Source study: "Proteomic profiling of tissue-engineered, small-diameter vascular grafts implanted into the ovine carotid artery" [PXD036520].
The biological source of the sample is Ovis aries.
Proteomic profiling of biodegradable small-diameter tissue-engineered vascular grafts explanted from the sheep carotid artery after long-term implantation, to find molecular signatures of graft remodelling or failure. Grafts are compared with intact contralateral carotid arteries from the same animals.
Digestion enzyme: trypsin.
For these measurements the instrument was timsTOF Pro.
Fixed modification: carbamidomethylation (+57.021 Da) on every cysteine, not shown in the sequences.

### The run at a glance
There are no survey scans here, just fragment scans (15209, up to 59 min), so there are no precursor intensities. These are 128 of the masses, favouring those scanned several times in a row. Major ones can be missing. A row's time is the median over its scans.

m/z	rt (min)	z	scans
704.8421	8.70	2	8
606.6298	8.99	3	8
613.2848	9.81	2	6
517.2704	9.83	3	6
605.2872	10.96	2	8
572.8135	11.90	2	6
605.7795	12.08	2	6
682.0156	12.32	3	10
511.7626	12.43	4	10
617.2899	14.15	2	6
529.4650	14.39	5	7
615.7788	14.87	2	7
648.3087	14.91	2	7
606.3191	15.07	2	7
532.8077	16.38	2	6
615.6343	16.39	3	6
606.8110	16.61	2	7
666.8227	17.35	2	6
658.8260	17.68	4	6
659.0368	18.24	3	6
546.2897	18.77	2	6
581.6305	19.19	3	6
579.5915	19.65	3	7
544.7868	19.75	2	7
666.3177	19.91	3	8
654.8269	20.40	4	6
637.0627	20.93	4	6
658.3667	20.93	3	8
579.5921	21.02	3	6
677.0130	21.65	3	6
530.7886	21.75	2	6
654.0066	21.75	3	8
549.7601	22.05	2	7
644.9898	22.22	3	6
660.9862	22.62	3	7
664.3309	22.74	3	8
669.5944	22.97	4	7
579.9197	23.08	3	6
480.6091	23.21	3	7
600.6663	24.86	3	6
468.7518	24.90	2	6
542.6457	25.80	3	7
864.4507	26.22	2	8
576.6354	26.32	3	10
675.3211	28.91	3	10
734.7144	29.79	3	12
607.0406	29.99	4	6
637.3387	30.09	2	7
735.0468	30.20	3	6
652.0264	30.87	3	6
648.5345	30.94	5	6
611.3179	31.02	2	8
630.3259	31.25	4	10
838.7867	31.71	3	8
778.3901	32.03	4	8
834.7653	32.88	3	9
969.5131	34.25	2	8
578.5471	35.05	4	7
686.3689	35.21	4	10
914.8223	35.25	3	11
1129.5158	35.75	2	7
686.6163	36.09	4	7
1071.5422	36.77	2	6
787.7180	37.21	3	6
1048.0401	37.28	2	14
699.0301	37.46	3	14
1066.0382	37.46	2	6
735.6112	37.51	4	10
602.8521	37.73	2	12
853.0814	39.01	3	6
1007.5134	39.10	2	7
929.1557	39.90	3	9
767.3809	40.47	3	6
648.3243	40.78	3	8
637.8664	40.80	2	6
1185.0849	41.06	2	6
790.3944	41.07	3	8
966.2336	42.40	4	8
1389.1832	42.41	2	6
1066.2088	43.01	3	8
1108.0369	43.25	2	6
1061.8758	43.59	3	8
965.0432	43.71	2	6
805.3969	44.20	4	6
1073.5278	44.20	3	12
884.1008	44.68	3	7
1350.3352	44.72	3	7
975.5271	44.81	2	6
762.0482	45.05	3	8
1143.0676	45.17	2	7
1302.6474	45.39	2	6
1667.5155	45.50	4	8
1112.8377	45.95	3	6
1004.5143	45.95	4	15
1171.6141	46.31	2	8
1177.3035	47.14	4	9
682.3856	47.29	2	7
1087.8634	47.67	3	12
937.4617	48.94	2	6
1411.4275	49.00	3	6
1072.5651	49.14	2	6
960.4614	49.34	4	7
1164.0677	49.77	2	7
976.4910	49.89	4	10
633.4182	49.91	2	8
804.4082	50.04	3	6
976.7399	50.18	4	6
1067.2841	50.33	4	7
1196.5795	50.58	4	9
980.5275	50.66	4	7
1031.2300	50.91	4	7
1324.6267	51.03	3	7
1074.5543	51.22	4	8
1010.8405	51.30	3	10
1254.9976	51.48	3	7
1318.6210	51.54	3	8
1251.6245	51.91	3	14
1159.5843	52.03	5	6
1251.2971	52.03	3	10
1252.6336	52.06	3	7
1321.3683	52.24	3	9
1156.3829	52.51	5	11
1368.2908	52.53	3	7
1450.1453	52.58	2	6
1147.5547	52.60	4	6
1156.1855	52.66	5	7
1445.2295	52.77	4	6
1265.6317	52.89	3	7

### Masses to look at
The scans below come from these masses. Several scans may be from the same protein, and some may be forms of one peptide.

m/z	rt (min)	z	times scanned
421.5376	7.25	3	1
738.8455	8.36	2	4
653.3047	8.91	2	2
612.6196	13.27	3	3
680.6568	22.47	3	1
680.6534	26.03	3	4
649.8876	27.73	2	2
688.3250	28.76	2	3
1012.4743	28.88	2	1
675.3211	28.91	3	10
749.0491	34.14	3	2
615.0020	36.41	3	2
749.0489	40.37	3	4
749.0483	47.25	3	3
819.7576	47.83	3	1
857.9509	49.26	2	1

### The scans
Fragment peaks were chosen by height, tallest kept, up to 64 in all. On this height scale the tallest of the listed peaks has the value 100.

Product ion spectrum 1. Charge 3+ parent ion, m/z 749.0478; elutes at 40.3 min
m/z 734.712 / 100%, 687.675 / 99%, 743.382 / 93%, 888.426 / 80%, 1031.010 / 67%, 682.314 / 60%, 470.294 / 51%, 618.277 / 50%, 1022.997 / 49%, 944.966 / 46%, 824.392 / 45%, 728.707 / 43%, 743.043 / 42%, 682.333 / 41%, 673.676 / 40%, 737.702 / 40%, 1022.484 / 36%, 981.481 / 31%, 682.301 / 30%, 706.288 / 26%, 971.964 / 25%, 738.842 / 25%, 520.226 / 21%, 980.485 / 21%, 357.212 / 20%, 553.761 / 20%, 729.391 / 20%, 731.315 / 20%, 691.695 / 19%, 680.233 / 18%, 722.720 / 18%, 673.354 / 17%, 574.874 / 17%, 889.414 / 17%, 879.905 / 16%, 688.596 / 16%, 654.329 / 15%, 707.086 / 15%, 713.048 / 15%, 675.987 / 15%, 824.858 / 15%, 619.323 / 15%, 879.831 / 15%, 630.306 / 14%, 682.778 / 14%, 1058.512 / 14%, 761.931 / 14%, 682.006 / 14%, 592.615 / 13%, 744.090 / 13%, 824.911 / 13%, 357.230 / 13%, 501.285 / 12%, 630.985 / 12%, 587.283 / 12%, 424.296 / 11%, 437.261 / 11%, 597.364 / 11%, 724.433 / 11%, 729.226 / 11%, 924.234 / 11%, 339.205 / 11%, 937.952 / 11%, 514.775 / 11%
Matched peaks: 339.21 = b4-H2O; 357.21 = b4; 470.29 = b5; 520.23 = y4; 682.30 = y12++; 687.68 = y18+++; 706.29 = y6; 738.84 = y13++; 743.04 = p-H2O+++; 743.38 = p-NH3+++; 824.39 = y14++; 879.91 = y15-NH3++; 888.43 = y15++; 944.97 = y16++; 971.96 = y17-NH3++; 980.49 = y17++; 1022.48 = y18-NH3++; 1031.01 = y18++
Rank 1: LATALQK[Carbamyl]LEEAEKAADESER 40%
Protein: Tropomyosin alpha-4 chain (JEQ12_009056, A0A6P3E0T4), if the peptide is right

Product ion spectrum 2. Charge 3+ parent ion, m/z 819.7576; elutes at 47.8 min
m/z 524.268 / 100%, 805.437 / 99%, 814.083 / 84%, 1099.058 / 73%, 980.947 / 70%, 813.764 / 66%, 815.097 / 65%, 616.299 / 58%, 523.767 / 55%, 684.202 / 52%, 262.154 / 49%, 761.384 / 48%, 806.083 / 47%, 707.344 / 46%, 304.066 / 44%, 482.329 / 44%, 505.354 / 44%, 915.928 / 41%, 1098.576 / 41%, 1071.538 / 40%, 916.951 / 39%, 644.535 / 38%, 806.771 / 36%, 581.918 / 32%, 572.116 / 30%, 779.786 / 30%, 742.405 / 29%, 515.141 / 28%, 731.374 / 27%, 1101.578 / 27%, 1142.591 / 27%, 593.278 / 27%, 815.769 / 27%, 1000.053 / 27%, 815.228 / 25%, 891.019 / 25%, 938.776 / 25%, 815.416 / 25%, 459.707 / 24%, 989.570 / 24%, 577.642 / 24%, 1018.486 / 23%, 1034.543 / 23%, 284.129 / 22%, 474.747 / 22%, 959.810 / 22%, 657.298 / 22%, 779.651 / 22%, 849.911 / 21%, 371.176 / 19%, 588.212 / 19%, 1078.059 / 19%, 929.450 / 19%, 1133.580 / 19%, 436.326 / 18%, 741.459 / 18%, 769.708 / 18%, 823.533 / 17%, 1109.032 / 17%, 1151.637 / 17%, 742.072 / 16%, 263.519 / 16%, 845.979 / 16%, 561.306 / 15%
Matched peaks: 262.15 = y2; 482.33 = b4; 523.77 = y9++; 561.31 = y5; 761.38 = y7; 813.76 = p-H2O+++; 814.08 = p-NH3+++; 1098.58 = b19++; 1101.58 = y19++; 1133.58 = b20-NH3++; 1142.59 = y20-NH3++
Rank 1: [Carbamyl]-LVILEGELERSEERAEVAESR 30%
Protein: Tropomyosin alpha-4 chain (JEQ12_009056, A0A6P3E0T4), if the peptide is right

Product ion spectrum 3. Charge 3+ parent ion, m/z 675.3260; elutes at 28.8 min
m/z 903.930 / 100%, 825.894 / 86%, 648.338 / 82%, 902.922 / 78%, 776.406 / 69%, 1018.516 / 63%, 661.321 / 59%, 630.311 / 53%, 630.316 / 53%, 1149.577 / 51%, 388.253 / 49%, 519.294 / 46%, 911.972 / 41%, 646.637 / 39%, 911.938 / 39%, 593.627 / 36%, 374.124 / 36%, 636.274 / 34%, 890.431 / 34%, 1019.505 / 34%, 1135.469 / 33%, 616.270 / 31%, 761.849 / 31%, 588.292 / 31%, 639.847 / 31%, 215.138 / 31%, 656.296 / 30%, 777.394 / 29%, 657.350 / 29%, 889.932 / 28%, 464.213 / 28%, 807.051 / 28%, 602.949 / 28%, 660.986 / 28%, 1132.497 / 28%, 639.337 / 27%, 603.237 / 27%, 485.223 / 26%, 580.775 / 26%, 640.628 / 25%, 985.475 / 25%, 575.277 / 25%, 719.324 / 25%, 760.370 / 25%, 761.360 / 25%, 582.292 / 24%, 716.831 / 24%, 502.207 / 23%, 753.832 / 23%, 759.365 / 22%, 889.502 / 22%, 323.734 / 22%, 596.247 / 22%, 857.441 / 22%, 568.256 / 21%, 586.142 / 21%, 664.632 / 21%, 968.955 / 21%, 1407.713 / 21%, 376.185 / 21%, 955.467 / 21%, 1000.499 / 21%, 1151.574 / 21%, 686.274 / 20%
Matched peaks: no ion series assigned
Rank 1: no peptide assigned

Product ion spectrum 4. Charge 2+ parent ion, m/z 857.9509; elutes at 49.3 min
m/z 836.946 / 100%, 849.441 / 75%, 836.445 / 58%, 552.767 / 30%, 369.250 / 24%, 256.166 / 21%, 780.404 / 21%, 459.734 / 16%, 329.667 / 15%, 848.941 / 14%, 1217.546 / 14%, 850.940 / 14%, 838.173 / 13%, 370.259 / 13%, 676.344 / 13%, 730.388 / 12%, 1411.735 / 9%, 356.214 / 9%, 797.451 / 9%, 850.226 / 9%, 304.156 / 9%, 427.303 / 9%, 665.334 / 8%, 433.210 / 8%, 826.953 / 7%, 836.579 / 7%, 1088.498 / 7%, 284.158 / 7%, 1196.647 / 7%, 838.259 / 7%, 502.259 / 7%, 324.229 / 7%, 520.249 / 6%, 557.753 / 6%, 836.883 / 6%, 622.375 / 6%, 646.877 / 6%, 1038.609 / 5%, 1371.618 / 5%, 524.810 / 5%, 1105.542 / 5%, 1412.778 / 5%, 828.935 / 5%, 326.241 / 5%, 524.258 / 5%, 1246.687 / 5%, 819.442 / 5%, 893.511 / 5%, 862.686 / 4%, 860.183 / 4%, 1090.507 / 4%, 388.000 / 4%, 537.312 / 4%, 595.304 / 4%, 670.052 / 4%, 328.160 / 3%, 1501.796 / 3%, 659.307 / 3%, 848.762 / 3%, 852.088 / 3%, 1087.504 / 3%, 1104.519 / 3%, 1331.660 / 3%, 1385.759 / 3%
Matched peaks: 256.17 = b2; 304.16 = y2; 326.24 = int(VIL); 369.25 = b3; 433.21 = y3; 459.73 = y7++; 524.26 = y8++; 552.77 = y9++; 659.31 = y5-NH3; 676.34 = y5; 797.45 = b7; 848.94 = p-H2O++; 849.44 = p-NH3++; 1087.50 = y9-NH3; 1104.52 = y9; 1411.74 = b12
Rank 1: [Carbamyl]-LVILEGELERSEER 85%
Protein: Tropomyosin alpha-4 chain (JEQ12_009056, A0A6P3E0T4)

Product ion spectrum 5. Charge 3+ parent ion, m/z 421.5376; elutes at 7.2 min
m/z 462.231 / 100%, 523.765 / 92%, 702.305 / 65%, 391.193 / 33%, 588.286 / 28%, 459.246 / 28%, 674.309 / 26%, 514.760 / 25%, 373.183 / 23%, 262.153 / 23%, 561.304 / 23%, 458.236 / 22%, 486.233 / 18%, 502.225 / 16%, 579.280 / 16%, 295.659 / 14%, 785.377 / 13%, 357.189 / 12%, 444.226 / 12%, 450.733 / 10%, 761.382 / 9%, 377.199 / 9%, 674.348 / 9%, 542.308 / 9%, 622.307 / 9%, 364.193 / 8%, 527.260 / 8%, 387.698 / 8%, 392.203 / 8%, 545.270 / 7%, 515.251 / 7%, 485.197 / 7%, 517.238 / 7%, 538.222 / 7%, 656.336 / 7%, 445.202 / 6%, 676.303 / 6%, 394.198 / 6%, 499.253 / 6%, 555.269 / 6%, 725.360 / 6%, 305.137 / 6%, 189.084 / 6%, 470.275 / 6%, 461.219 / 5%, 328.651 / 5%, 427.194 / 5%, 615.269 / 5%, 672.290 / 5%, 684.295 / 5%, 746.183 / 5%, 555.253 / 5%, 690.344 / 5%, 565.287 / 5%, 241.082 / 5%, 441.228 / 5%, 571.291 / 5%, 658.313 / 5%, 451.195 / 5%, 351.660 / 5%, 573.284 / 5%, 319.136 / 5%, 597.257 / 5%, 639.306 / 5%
Matched peaks: 189.08 = a2; 262.15 = y2; 351.66 = b6++; 357.19 = int(ERA); 373.18 = y3-H2O; 391.19 = y3; 444.23 = y4-H2O; 445.20 = y4-NH3; 450.73 = y8-NH3++; 459.25 = y8++; 462.23 = y4; 485.20 = b4-NH3; 486.23 = int(EERA); 502.23 = b4; 514.76 = y9-H2O++; 515.25 = y9-NH3++; 523.77 = y9++; 555.25 = b5-H2O; 561.30 = y5; 579.28 = y10-H2O++; 588.29 = y10++; 674.31 = a6; 684.30 = b6-H2O; 690.34 = y6; 702.31 = b6; 761.38 = y7
Rank 1: SEERAEVAESR 99%
Protein: Tropomyosin alpha-4 chain (JEQ12_009056, A0A6P3E0T4)

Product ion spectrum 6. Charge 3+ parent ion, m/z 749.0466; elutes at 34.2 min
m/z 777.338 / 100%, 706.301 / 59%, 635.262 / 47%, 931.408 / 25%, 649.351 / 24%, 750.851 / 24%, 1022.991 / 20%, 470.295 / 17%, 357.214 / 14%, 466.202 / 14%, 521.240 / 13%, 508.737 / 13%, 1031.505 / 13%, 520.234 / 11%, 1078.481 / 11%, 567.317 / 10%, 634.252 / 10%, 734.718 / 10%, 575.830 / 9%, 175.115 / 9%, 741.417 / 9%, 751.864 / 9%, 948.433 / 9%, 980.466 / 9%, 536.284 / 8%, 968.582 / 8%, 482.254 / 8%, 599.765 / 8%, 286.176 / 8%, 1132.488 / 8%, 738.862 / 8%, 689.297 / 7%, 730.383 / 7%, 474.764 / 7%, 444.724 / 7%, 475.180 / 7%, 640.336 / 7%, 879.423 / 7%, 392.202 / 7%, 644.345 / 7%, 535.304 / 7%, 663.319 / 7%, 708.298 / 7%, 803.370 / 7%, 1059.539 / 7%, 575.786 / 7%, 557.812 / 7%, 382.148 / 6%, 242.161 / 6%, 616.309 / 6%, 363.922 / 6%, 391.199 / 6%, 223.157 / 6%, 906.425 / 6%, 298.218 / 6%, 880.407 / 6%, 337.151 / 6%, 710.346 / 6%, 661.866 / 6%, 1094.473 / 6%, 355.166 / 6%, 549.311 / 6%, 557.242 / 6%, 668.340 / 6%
Matched peaks: 286.18 = b3; 357.21 = b4; 391.20 = y3; 466.20 = y8-NH3++; 470.30 = b5; 520.23 = y4; 549.31 = b10++; 575.83 = b11-H2O++; 635.26 = y5; 640.34 = b12-H2O++; 649.35 = b12++; 706.30 = y6; 777.34 = y7; 879.42 = y15-H2O++; 931.41 = y8-NH3; 948.43 = y8; 968.58 = b9; 980.47 = y17++
Rank 1: LATALQKLEEAEK[Carbamyl]AADESER 90%
Protein: Tropomyosin alpha-4 chain (JEQ12_009056, A0A6P3E0T4)

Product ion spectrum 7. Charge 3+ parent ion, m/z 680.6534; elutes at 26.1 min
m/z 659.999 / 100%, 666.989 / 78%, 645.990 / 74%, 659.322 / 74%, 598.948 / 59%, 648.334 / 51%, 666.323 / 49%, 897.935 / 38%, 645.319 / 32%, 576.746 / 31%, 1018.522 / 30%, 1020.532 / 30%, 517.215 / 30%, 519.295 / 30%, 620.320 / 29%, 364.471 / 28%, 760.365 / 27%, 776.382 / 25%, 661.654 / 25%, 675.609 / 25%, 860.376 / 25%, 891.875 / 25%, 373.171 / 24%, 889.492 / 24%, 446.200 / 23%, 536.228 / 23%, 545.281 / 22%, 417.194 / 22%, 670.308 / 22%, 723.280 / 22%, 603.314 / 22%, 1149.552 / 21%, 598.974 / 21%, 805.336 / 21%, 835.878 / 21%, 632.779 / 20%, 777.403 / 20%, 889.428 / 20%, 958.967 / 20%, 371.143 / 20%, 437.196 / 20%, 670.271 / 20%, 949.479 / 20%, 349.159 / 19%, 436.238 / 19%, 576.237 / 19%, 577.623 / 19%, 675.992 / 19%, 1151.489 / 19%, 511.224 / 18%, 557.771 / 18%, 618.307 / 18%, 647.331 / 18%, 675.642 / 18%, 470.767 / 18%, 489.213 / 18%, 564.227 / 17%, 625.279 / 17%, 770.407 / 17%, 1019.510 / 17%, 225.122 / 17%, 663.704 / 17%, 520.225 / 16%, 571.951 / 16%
Matched peaks: 436.24 = y7-H2O++; 489.21 = b4; 519.30 = y4; 576.24 = b9++; 632.78 = b10++; 647.33 = y10++; 648.33 = y5; 659.32 = p-CH4SO+++; 889.43 = y14-NH3++; 889.49 = y7; 897.94 = y14++; 1018.52 = y8
Rank 1: [Carbamyl]-AMKDEEKM[Oxidation]ELQEMQLK 35%; else [Carbamyl]-AMKDEEKM[Oxidation]EIQEMQLK 35%
Protein: Tropomyosin alpha-4 chain (JEQ12_009056, A0A6P3E0T4), if the peptide is right

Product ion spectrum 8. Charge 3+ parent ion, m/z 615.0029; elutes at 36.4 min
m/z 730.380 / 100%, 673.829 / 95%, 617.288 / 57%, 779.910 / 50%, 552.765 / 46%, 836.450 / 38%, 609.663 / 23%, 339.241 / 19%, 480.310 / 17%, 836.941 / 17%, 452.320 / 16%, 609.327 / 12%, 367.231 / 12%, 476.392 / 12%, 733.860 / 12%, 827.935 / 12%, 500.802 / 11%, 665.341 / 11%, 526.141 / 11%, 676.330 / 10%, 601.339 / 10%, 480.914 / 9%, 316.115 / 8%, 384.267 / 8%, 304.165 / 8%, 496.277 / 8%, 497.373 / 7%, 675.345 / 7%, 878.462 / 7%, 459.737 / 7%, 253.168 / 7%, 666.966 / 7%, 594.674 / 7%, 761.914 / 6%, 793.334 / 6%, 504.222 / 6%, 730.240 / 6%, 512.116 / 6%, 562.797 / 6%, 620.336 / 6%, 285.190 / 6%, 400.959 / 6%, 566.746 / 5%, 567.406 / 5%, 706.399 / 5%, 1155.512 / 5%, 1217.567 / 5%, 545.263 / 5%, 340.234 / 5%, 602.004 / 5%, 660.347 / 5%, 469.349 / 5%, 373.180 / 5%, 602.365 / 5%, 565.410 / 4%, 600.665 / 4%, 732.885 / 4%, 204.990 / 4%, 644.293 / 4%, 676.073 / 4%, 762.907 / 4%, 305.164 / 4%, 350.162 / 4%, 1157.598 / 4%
Compared with scan 4, this peptide measures about 128.10 Da heavier. The peaks in common include scan 4's y2, y5, y7++ and y9++. Moved by the same mass: scan 4's b2 to 384.27 (b3 here).
Matched peaks: 285.19 = b2; 304.17 = y2; 316.12 = int(EGE); 367.23 = b3-NH3; 384.27 = b3; 459.74 = y7++; 480.31 = b4-NH3; 552.77 = y9++; 609.33 = p-NH3+++; 609.66 = p-NH3+++ M+1; 617.29 = y10++; 673.83 = y11++; 676.33 = y5; 730.38 = y12++; 761.91 = b13-NH3++; 779.91 = y13++; 827.94 = y14-NH3++; 836.45 = y14++
Rank 1: K[Carbamyl]LVILEGELERSEER 85%
Protein: Tropomyosin alpha-4 chain (JEQ12_009056, A0A6P3E0T4)

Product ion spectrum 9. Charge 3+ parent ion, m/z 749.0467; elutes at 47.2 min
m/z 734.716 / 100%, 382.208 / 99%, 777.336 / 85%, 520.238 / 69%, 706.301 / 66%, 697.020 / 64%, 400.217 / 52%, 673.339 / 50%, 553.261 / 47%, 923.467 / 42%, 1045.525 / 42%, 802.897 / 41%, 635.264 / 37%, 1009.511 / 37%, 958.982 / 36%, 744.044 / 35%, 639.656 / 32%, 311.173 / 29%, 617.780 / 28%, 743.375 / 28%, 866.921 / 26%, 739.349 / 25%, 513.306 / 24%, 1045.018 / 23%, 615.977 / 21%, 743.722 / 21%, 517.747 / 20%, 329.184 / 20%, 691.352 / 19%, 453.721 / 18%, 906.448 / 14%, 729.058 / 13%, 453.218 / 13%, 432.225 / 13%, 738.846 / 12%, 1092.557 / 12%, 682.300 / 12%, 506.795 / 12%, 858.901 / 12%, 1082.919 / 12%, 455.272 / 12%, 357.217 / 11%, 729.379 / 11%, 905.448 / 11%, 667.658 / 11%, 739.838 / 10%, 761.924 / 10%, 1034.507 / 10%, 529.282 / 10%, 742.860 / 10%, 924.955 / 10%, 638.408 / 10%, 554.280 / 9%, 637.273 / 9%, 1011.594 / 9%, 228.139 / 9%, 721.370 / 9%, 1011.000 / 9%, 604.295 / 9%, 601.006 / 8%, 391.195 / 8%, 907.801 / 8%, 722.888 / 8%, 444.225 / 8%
The same precursor as scan 6, but 13 min later. A modification may sit on another residue here, which would move the fragments between the two sites. Recurring here: scan 6's y3, y4, y5, y6 and y7.
Matched peaks: 311.17 = b3-H2O; 329.18 = b3; 357.22 = int(ATAL); 382.21 = b4-H2O; 391.20 = y3; 400.22 = b4; 453.22 = y8++; 513.31 = b5; 517.75 = y9++; 520.24 = y4; 553.26 = y10++; 617.78 = y11++; 635.26 = y5; 639.66 = y17+++; 673.34 = y18+++; 682.30 = y12++; 697.02 = y19+++; 706.30 = y6; 738.85 = y13++; 743.38 = p-NH3+++; 761.92 = b14-NH3++; 777.34 = y7; 802.90 = y14++; 866.92 = y15++; 905.45 = y8; 923.47 = y16++; 958.98 = y17++; 1009.51 = y18++; 1011.59 = b9; 1045.02 = y19++; 1045.53 = y19++ M+1
Rank 1: [Carbamyl]-LATALQKLEEAEKAADESER 85%
Protein: Tropomyosin alpha-4 chain (JEQ12_009056, A0A6P3E0T4)

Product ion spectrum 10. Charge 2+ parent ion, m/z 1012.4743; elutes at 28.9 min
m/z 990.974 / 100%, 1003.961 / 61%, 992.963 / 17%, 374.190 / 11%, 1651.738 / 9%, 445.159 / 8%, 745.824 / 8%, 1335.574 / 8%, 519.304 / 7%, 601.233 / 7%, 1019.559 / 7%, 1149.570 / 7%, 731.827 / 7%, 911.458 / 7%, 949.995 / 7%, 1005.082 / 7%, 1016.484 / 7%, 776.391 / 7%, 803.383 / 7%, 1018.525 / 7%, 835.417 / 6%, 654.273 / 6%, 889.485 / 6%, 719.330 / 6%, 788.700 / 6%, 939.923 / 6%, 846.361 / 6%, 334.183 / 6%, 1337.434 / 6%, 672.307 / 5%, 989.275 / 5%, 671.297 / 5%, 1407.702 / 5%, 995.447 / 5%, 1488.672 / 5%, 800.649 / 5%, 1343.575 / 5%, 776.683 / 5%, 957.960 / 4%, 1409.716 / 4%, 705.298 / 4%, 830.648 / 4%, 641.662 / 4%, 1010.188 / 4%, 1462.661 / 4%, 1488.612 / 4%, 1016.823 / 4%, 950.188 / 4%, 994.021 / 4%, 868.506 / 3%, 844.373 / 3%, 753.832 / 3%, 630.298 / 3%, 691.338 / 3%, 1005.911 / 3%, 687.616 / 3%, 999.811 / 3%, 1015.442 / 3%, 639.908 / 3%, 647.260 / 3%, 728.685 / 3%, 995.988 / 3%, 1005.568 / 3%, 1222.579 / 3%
Matched peaks: 374.19 = b3; 519.30 = y4; 601.23 = b5-NH3; 776.39 = y6; 889.49 = y7; 1003.96 = p-NH3++; 1018.53 = y8; 1149.57 = y9; 1488.61 = b12-NH3
Rank 1: AMK[Carbamyl]DEEKMELQEMQLK 20%; else [Carbamyl]-AMKDEEKMELQEMQLK 10%; else [Carbamyl]-AMKDEEKMEIQEMQLK 10%
Protein: Tropomyosin alpha-4 chain (JEQ12_009056, A0A6P3E0T4), if the peptide is right

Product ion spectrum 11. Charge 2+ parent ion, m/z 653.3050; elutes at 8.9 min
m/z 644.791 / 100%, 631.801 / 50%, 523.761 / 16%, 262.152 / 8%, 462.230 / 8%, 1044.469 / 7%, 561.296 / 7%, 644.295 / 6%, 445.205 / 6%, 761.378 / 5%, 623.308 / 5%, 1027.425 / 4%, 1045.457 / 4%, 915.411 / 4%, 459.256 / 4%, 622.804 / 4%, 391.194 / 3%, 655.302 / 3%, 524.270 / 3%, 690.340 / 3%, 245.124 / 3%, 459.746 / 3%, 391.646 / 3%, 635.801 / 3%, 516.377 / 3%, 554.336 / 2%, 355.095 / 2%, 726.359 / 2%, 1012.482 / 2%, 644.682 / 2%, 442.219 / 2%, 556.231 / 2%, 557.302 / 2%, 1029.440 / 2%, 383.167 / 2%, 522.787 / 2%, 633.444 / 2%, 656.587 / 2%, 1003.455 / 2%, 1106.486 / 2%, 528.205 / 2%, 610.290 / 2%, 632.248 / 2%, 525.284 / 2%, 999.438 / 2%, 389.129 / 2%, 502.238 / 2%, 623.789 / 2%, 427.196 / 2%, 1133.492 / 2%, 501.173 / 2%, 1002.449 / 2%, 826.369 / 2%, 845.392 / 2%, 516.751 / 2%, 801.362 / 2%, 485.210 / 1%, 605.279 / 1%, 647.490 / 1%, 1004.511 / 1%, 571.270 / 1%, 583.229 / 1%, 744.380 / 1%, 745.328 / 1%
Compared with scan 5, this peptide measures about 43.00 Da heavier. Shared peaks include scan 5's y2, y3, y4, y5, y6, y7 and y9++.
Matched peaks: 245.12 = y2-NH3; 262.15 = y2; 389.13 = b3; 391.19 = y3; 445.21 = y4-NH3; 462.23 = y4; 523.76 = y9++; 528.21 = b4-NH3; 561.30 = y5; 644.30 = p-H2O++; 644.79 = p-NH3++; 690.34 = y6; 761.38 = y7; 826.37 = b7-H2O; 915.41 = b8; 1027.43 = b9-NH3; 1044.47 = b9
Rank 1: [Carbamyl]-SEERAEVAESR 85%
Protein: Tropomyosin alpha-4 chain (JEQ12_009056, A0A6P3E0T4)

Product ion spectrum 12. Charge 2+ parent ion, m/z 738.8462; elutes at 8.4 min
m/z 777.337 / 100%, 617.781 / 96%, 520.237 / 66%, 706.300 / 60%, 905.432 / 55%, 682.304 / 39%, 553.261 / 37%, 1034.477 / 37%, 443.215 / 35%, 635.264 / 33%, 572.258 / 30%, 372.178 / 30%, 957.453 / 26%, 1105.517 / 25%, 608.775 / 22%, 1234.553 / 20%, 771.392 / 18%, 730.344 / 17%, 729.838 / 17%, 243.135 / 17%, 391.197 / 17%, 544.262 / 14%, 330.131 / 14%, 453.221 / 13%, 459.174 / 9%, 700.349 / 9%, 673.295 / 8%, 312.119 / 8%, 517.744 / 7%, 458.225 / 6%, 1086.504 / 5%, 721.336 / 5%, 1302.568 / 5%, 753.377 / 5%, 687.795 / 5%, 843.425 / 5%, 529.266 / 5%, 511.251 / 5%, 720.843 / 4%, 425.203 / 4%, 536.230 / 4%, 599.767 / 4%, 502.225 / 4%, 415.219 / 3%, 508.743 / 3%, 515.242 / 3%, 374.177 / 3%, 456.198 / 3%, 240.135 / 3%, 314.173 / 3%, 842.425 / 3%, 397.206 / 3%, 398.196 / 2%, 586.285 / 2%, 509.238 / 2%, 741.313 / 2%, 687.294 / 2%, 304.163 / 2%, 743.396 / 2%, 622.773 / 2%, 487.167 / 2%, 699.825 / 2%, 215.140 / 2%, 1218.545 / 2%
Compared with scan 6, the neutral mass is about 768.44 Da lighter. Recurring here: scan 6's y3, y4, y5, y6 and y7.
Matched peaks: 215.14 = a2; 243.14 = b2; 304.16 = y2; 312.12 = int(EEA-H2O); 330.13 = int(EEA); 372.18 = b3; 391.20 = y3; 415.22 = a4; 425.20 = b4-H2O; 443.22 = b4; 453.22 = y8++; 458.23 = int(EAEK); 459.17 = int(EEAE); 502.23 = y4-H2O; 508.74 = y9-H2O++; 517.74 = y9++; 520.24 = y4; 544.26 = y10-H2O++; 553.26 = y10++; 572.26 = b5; 608.78 = y11-H2O++; 617.78 = y11++; 635.26 = y5; 673.30 = y12-H2O++; 682.30 = y12++; 700.35 = b6; 706.30 = y6; 729.84 = p-H2O++; 730.34 = p-H2O++ M+1; 743.40 = a7; 753.38 = b7-H2O; 771.39 = b7; 777.34 = y7; 842.43 = b8; 905.43 = y8; 957.45 = b9; 1034.48 = y9; 1086.50 = b10; 1105.52 = y10; 1234.55 = y11; 1302.57 = b12
Rank 1: LEEAEKAADESER 99%
Protein: Tropomyosin alpha-4 chain (JEQ12_009056, A0A6P3E0T4)

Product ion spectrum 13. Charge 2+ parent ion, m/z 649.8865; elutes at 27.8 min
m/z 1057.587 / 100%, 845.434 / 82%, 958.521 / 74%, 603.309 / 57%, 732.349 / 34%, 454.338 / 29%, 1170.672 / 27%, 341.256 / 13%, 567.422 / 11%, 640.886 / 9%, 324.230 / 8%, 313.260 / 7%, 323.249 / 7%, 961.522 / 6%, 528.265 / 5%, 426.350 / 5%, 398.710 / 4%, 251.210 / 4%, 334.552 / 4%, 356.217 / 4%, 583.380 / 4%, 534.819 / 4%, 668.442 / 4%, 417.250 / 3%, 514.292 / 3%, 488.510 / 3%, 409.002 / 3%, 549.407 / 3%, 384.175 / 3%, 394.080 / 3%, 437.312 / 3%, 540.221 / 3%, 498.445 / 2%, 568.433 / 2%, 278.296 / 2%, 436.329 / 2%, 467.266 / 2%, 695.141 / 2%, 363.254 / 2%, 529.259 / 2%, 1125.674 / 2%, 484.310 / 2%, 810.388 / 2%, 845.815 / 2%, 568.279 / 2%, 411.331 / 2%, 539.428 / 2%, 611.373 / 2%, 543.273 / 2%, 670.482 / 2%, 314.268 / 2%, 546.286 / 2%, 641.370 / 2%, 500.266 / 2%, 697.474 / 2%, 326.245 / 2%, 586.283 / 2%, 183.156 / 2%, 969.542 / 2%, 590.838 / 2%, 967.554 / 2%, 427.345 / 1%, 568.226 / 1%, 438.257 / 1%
Matched peaks: 313.26 = a3; 324.23 = b3-NH3; 326.25 = int(LVI); 341.26 = b3; 356.22 = int(ILE); 417.25 = y3; 436.33 = b4-H2O; 437.31 = b4-NH3; 454.34 = b4; 529.26 = y4-NH3; 539.43 = a5; 546.29 = y4; 549.41 = b5-H2O; 567.42 = b5; 586.28 = y5-NH3; 603.31 = y5; 640.89 = p-H2O++; 641.37 = p-NH3++; 732.35 = y6; 845.43 = y7; 958.52 = y8; 1057.59 = y9; 1170.67 = y10
Rank 1: KLVILEGELER 99%
Protein: Tropomyosin alpha-4 chain (JEQ12_009056, A0A6P3E0T4)

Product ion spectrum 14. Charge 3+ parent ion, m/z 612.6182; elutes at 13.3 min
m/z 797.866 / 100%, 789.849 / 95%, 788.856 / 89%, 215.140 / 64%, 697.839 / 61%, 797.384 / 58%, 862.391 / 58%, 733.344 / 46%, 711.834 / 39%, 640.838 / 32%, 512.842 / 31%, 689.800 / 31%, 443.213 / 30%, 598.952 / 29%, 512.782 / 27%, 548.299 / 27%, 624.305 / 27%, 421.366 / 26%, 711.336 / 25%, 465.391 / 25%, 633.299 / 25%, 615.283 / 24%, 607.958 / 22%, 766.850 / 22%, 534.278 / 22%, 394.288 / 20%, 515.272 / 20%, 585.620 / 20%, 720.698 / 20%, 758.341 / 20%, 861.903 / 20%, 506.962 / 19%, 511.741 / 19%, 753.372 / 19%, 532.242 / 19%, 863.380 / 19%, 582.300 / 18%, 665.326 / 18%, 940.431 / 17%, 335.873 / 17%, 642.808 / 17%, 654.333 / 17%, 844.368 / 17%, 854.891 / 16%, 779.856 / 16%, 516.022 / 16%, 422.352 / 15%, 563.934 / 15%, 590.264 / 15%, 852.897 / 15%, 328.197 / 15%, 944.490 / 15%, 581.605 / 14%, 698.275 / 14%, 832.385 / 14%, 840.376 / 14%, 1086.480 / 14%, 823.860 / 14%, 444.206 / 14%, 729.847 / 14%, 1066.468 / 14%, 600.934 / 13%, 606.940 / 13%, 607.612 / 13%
Matched peaks: no ion series assigned
Rank 1: no peptide assigned

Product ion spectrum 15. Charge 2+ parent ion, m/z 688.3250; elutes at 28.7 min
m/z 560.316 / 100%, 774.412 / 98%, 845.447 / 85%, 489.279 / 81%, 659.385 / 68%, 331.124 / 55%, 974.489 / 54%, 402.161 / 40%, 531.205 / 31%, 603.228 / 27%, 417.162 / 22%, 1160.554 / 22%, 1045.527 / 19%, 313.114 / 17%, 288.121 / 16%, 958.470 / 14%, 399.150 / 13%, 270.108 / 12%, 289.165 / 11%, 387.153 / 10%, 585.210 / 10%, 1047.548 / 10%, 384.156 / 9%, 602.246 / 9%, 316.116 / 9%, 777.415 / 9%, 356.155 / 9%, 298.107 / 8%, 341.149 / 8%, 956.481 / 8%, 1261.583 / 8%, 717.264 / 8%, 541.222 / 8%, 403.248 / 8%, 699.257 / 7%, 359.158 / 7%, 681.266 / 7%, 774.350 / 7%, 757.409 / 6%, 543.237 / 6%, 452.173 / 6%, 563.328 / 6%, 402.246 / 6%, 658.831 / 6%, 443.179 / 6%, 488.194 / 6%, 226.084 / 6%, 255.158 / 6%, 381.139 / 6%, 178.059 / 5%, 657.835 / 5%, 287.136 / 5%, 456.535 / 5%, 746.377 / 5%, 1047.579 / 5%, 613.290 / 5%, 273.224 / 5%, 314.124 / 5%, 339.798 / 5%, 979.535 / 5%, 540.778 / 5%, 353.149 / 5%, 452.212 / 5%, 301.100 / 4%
Matched peaks: 270.11 = int(TDA-H2O); 288.12 = int(TDA); 289.17 = y2; 313.11 = b3-H2O; 316.12 = int(DAE); 331.12 = b3; 384.16 = b4-H2O; 387.15 = int(DAEA); 402.16 = b4; 402.25 = y3; 417.16 = int(TDAE); 489.28 = y4; 531.21 = b5; 560.32 = y5; 602.25 = b6; 659.39 = y6; 699.26 = b7-H2O; 717.26 = b7; 774.41 = y7; 845.45 = y8; 956.48 = y9-H2O; 974.49 = y9; 1045.53 = y10; 1160.55 = y11
Rank 1: [Carbamyl]-ATDAEADVASLNR 90%
Protein: Tropomyosin alpha-4 chain (JEQ12_009056, A0A6P3E0T4)

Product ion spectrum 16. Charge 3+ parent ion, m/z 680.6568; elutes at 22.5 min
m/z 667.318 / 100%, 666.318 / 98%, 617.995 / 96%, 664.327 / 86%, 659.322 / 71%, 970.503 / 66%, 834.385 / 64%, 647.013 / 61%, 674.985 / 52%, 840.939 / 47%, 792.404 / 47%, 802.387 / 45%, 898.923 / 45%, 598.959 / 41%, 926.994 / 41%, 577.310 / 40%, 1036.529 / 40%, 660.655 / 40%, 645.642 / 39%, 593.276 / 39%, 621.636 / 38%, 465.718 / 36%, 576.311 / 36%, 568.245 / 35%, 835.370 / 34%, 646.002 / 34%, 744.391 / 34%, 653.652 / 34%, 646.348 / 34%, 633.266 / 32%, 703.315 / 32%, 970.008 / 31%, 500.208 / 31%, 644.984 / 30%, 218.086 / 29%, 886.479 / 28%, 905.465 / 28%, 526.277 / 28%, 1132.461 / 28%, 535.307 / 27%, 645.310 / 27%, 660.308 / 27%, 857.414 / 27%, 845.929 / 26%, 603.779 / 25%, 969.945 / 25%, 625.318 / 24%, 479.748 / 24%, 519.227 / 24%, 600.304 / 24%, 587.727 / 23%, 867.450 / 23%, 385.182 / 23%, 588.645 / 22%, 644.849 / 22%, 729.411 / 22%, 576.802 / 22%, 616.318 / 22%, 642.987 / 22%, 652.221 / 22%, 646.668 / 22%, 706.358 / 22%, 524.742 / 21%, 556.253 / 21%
Matched peaks: no ion series assigned
Rank 1: unassigned

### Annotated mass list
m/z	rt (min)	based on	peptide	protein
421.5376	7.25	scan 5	SEERAEVAESR	Tropomyosin alpha-4 chain (A0A6P3E0T4)
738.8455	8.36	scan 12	LEEAEKAADESER	Tropomyosin alpha-4 chain (A0A6P3E0T4)
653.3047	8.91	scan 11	[Carbamyl]-SEERAEVAESR	Tropomyosin alpha-4 chain (A0A6P3E0T4)
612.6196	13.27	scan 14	unassigned	-
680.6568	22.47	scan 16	unassigned	-
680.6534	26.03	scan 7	[Carbamyl]-AMKDEEKM[Oxidation]ELQEMQLK (only a guess)	Tropomyosin alpha-4 chain (A0A6P3E0T4), if the peptide is right
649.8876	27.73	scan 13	KLVILEGELER	Tropomyosin alpha-4 chain (A0A6P3E0T4)
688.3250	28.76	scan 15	[Carbamyl]-ATDAEADVASLNR	Tropomyosin alpha-4 chain (A0A6P3E0T4)
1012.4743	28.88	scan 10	AMK[Carbamyl]DEEKMELQEMQLK (only a guess)	Tropomyosin alpha-4 chain (A0A6P3E0T4), if the peptide is right
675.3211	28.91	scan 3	unassigned	-
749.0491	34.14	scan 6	LATALQKLEEAEK[Carbamyl]AADESER	Tropomyosin alpha-4 chain (A0A6P3E0T4)
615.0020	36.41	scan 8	K[Carbamyl]LVILEGELERSEER	Tropomyosin alpha-4 chain (A0A6P3E0T4)
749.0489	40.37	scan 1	LATALQK[Carbamyl]LEEAEKAADESER (only a guess)	Tropomyosin alpha-4 chain (A0A6P3E0T4), if the peptide is right
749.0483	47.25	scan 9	[Carbamyl]-LATALQKLEEAEKAADESER	Tropomyosin alpha-4 chain (A0A6P3E0T4)
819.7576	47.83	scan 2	[Carbamyl]-LVILEGELERSEERAEVAESR (only a guess)	Tropomyosin alpha-4 chain (A0A6P3E0T4), if the peptide is right
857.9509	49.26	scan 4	[Carbamyl]-LVILEGELERSEER	Tropomyosin alpha-4 chain (A0A6P3E0T4)

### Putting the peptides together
- Scans 4, 5, 6, 8, 9, 11, 12, 13 and 15: 7 peptides of Tropomyosin alpha-4 chain (JEQ12_009056, A0A6P3E0T4). These scans cover residues 78-90, 106-125 and 168-189 of its 284 residues. Scans 1, 2, 7 and 10 may belong here too.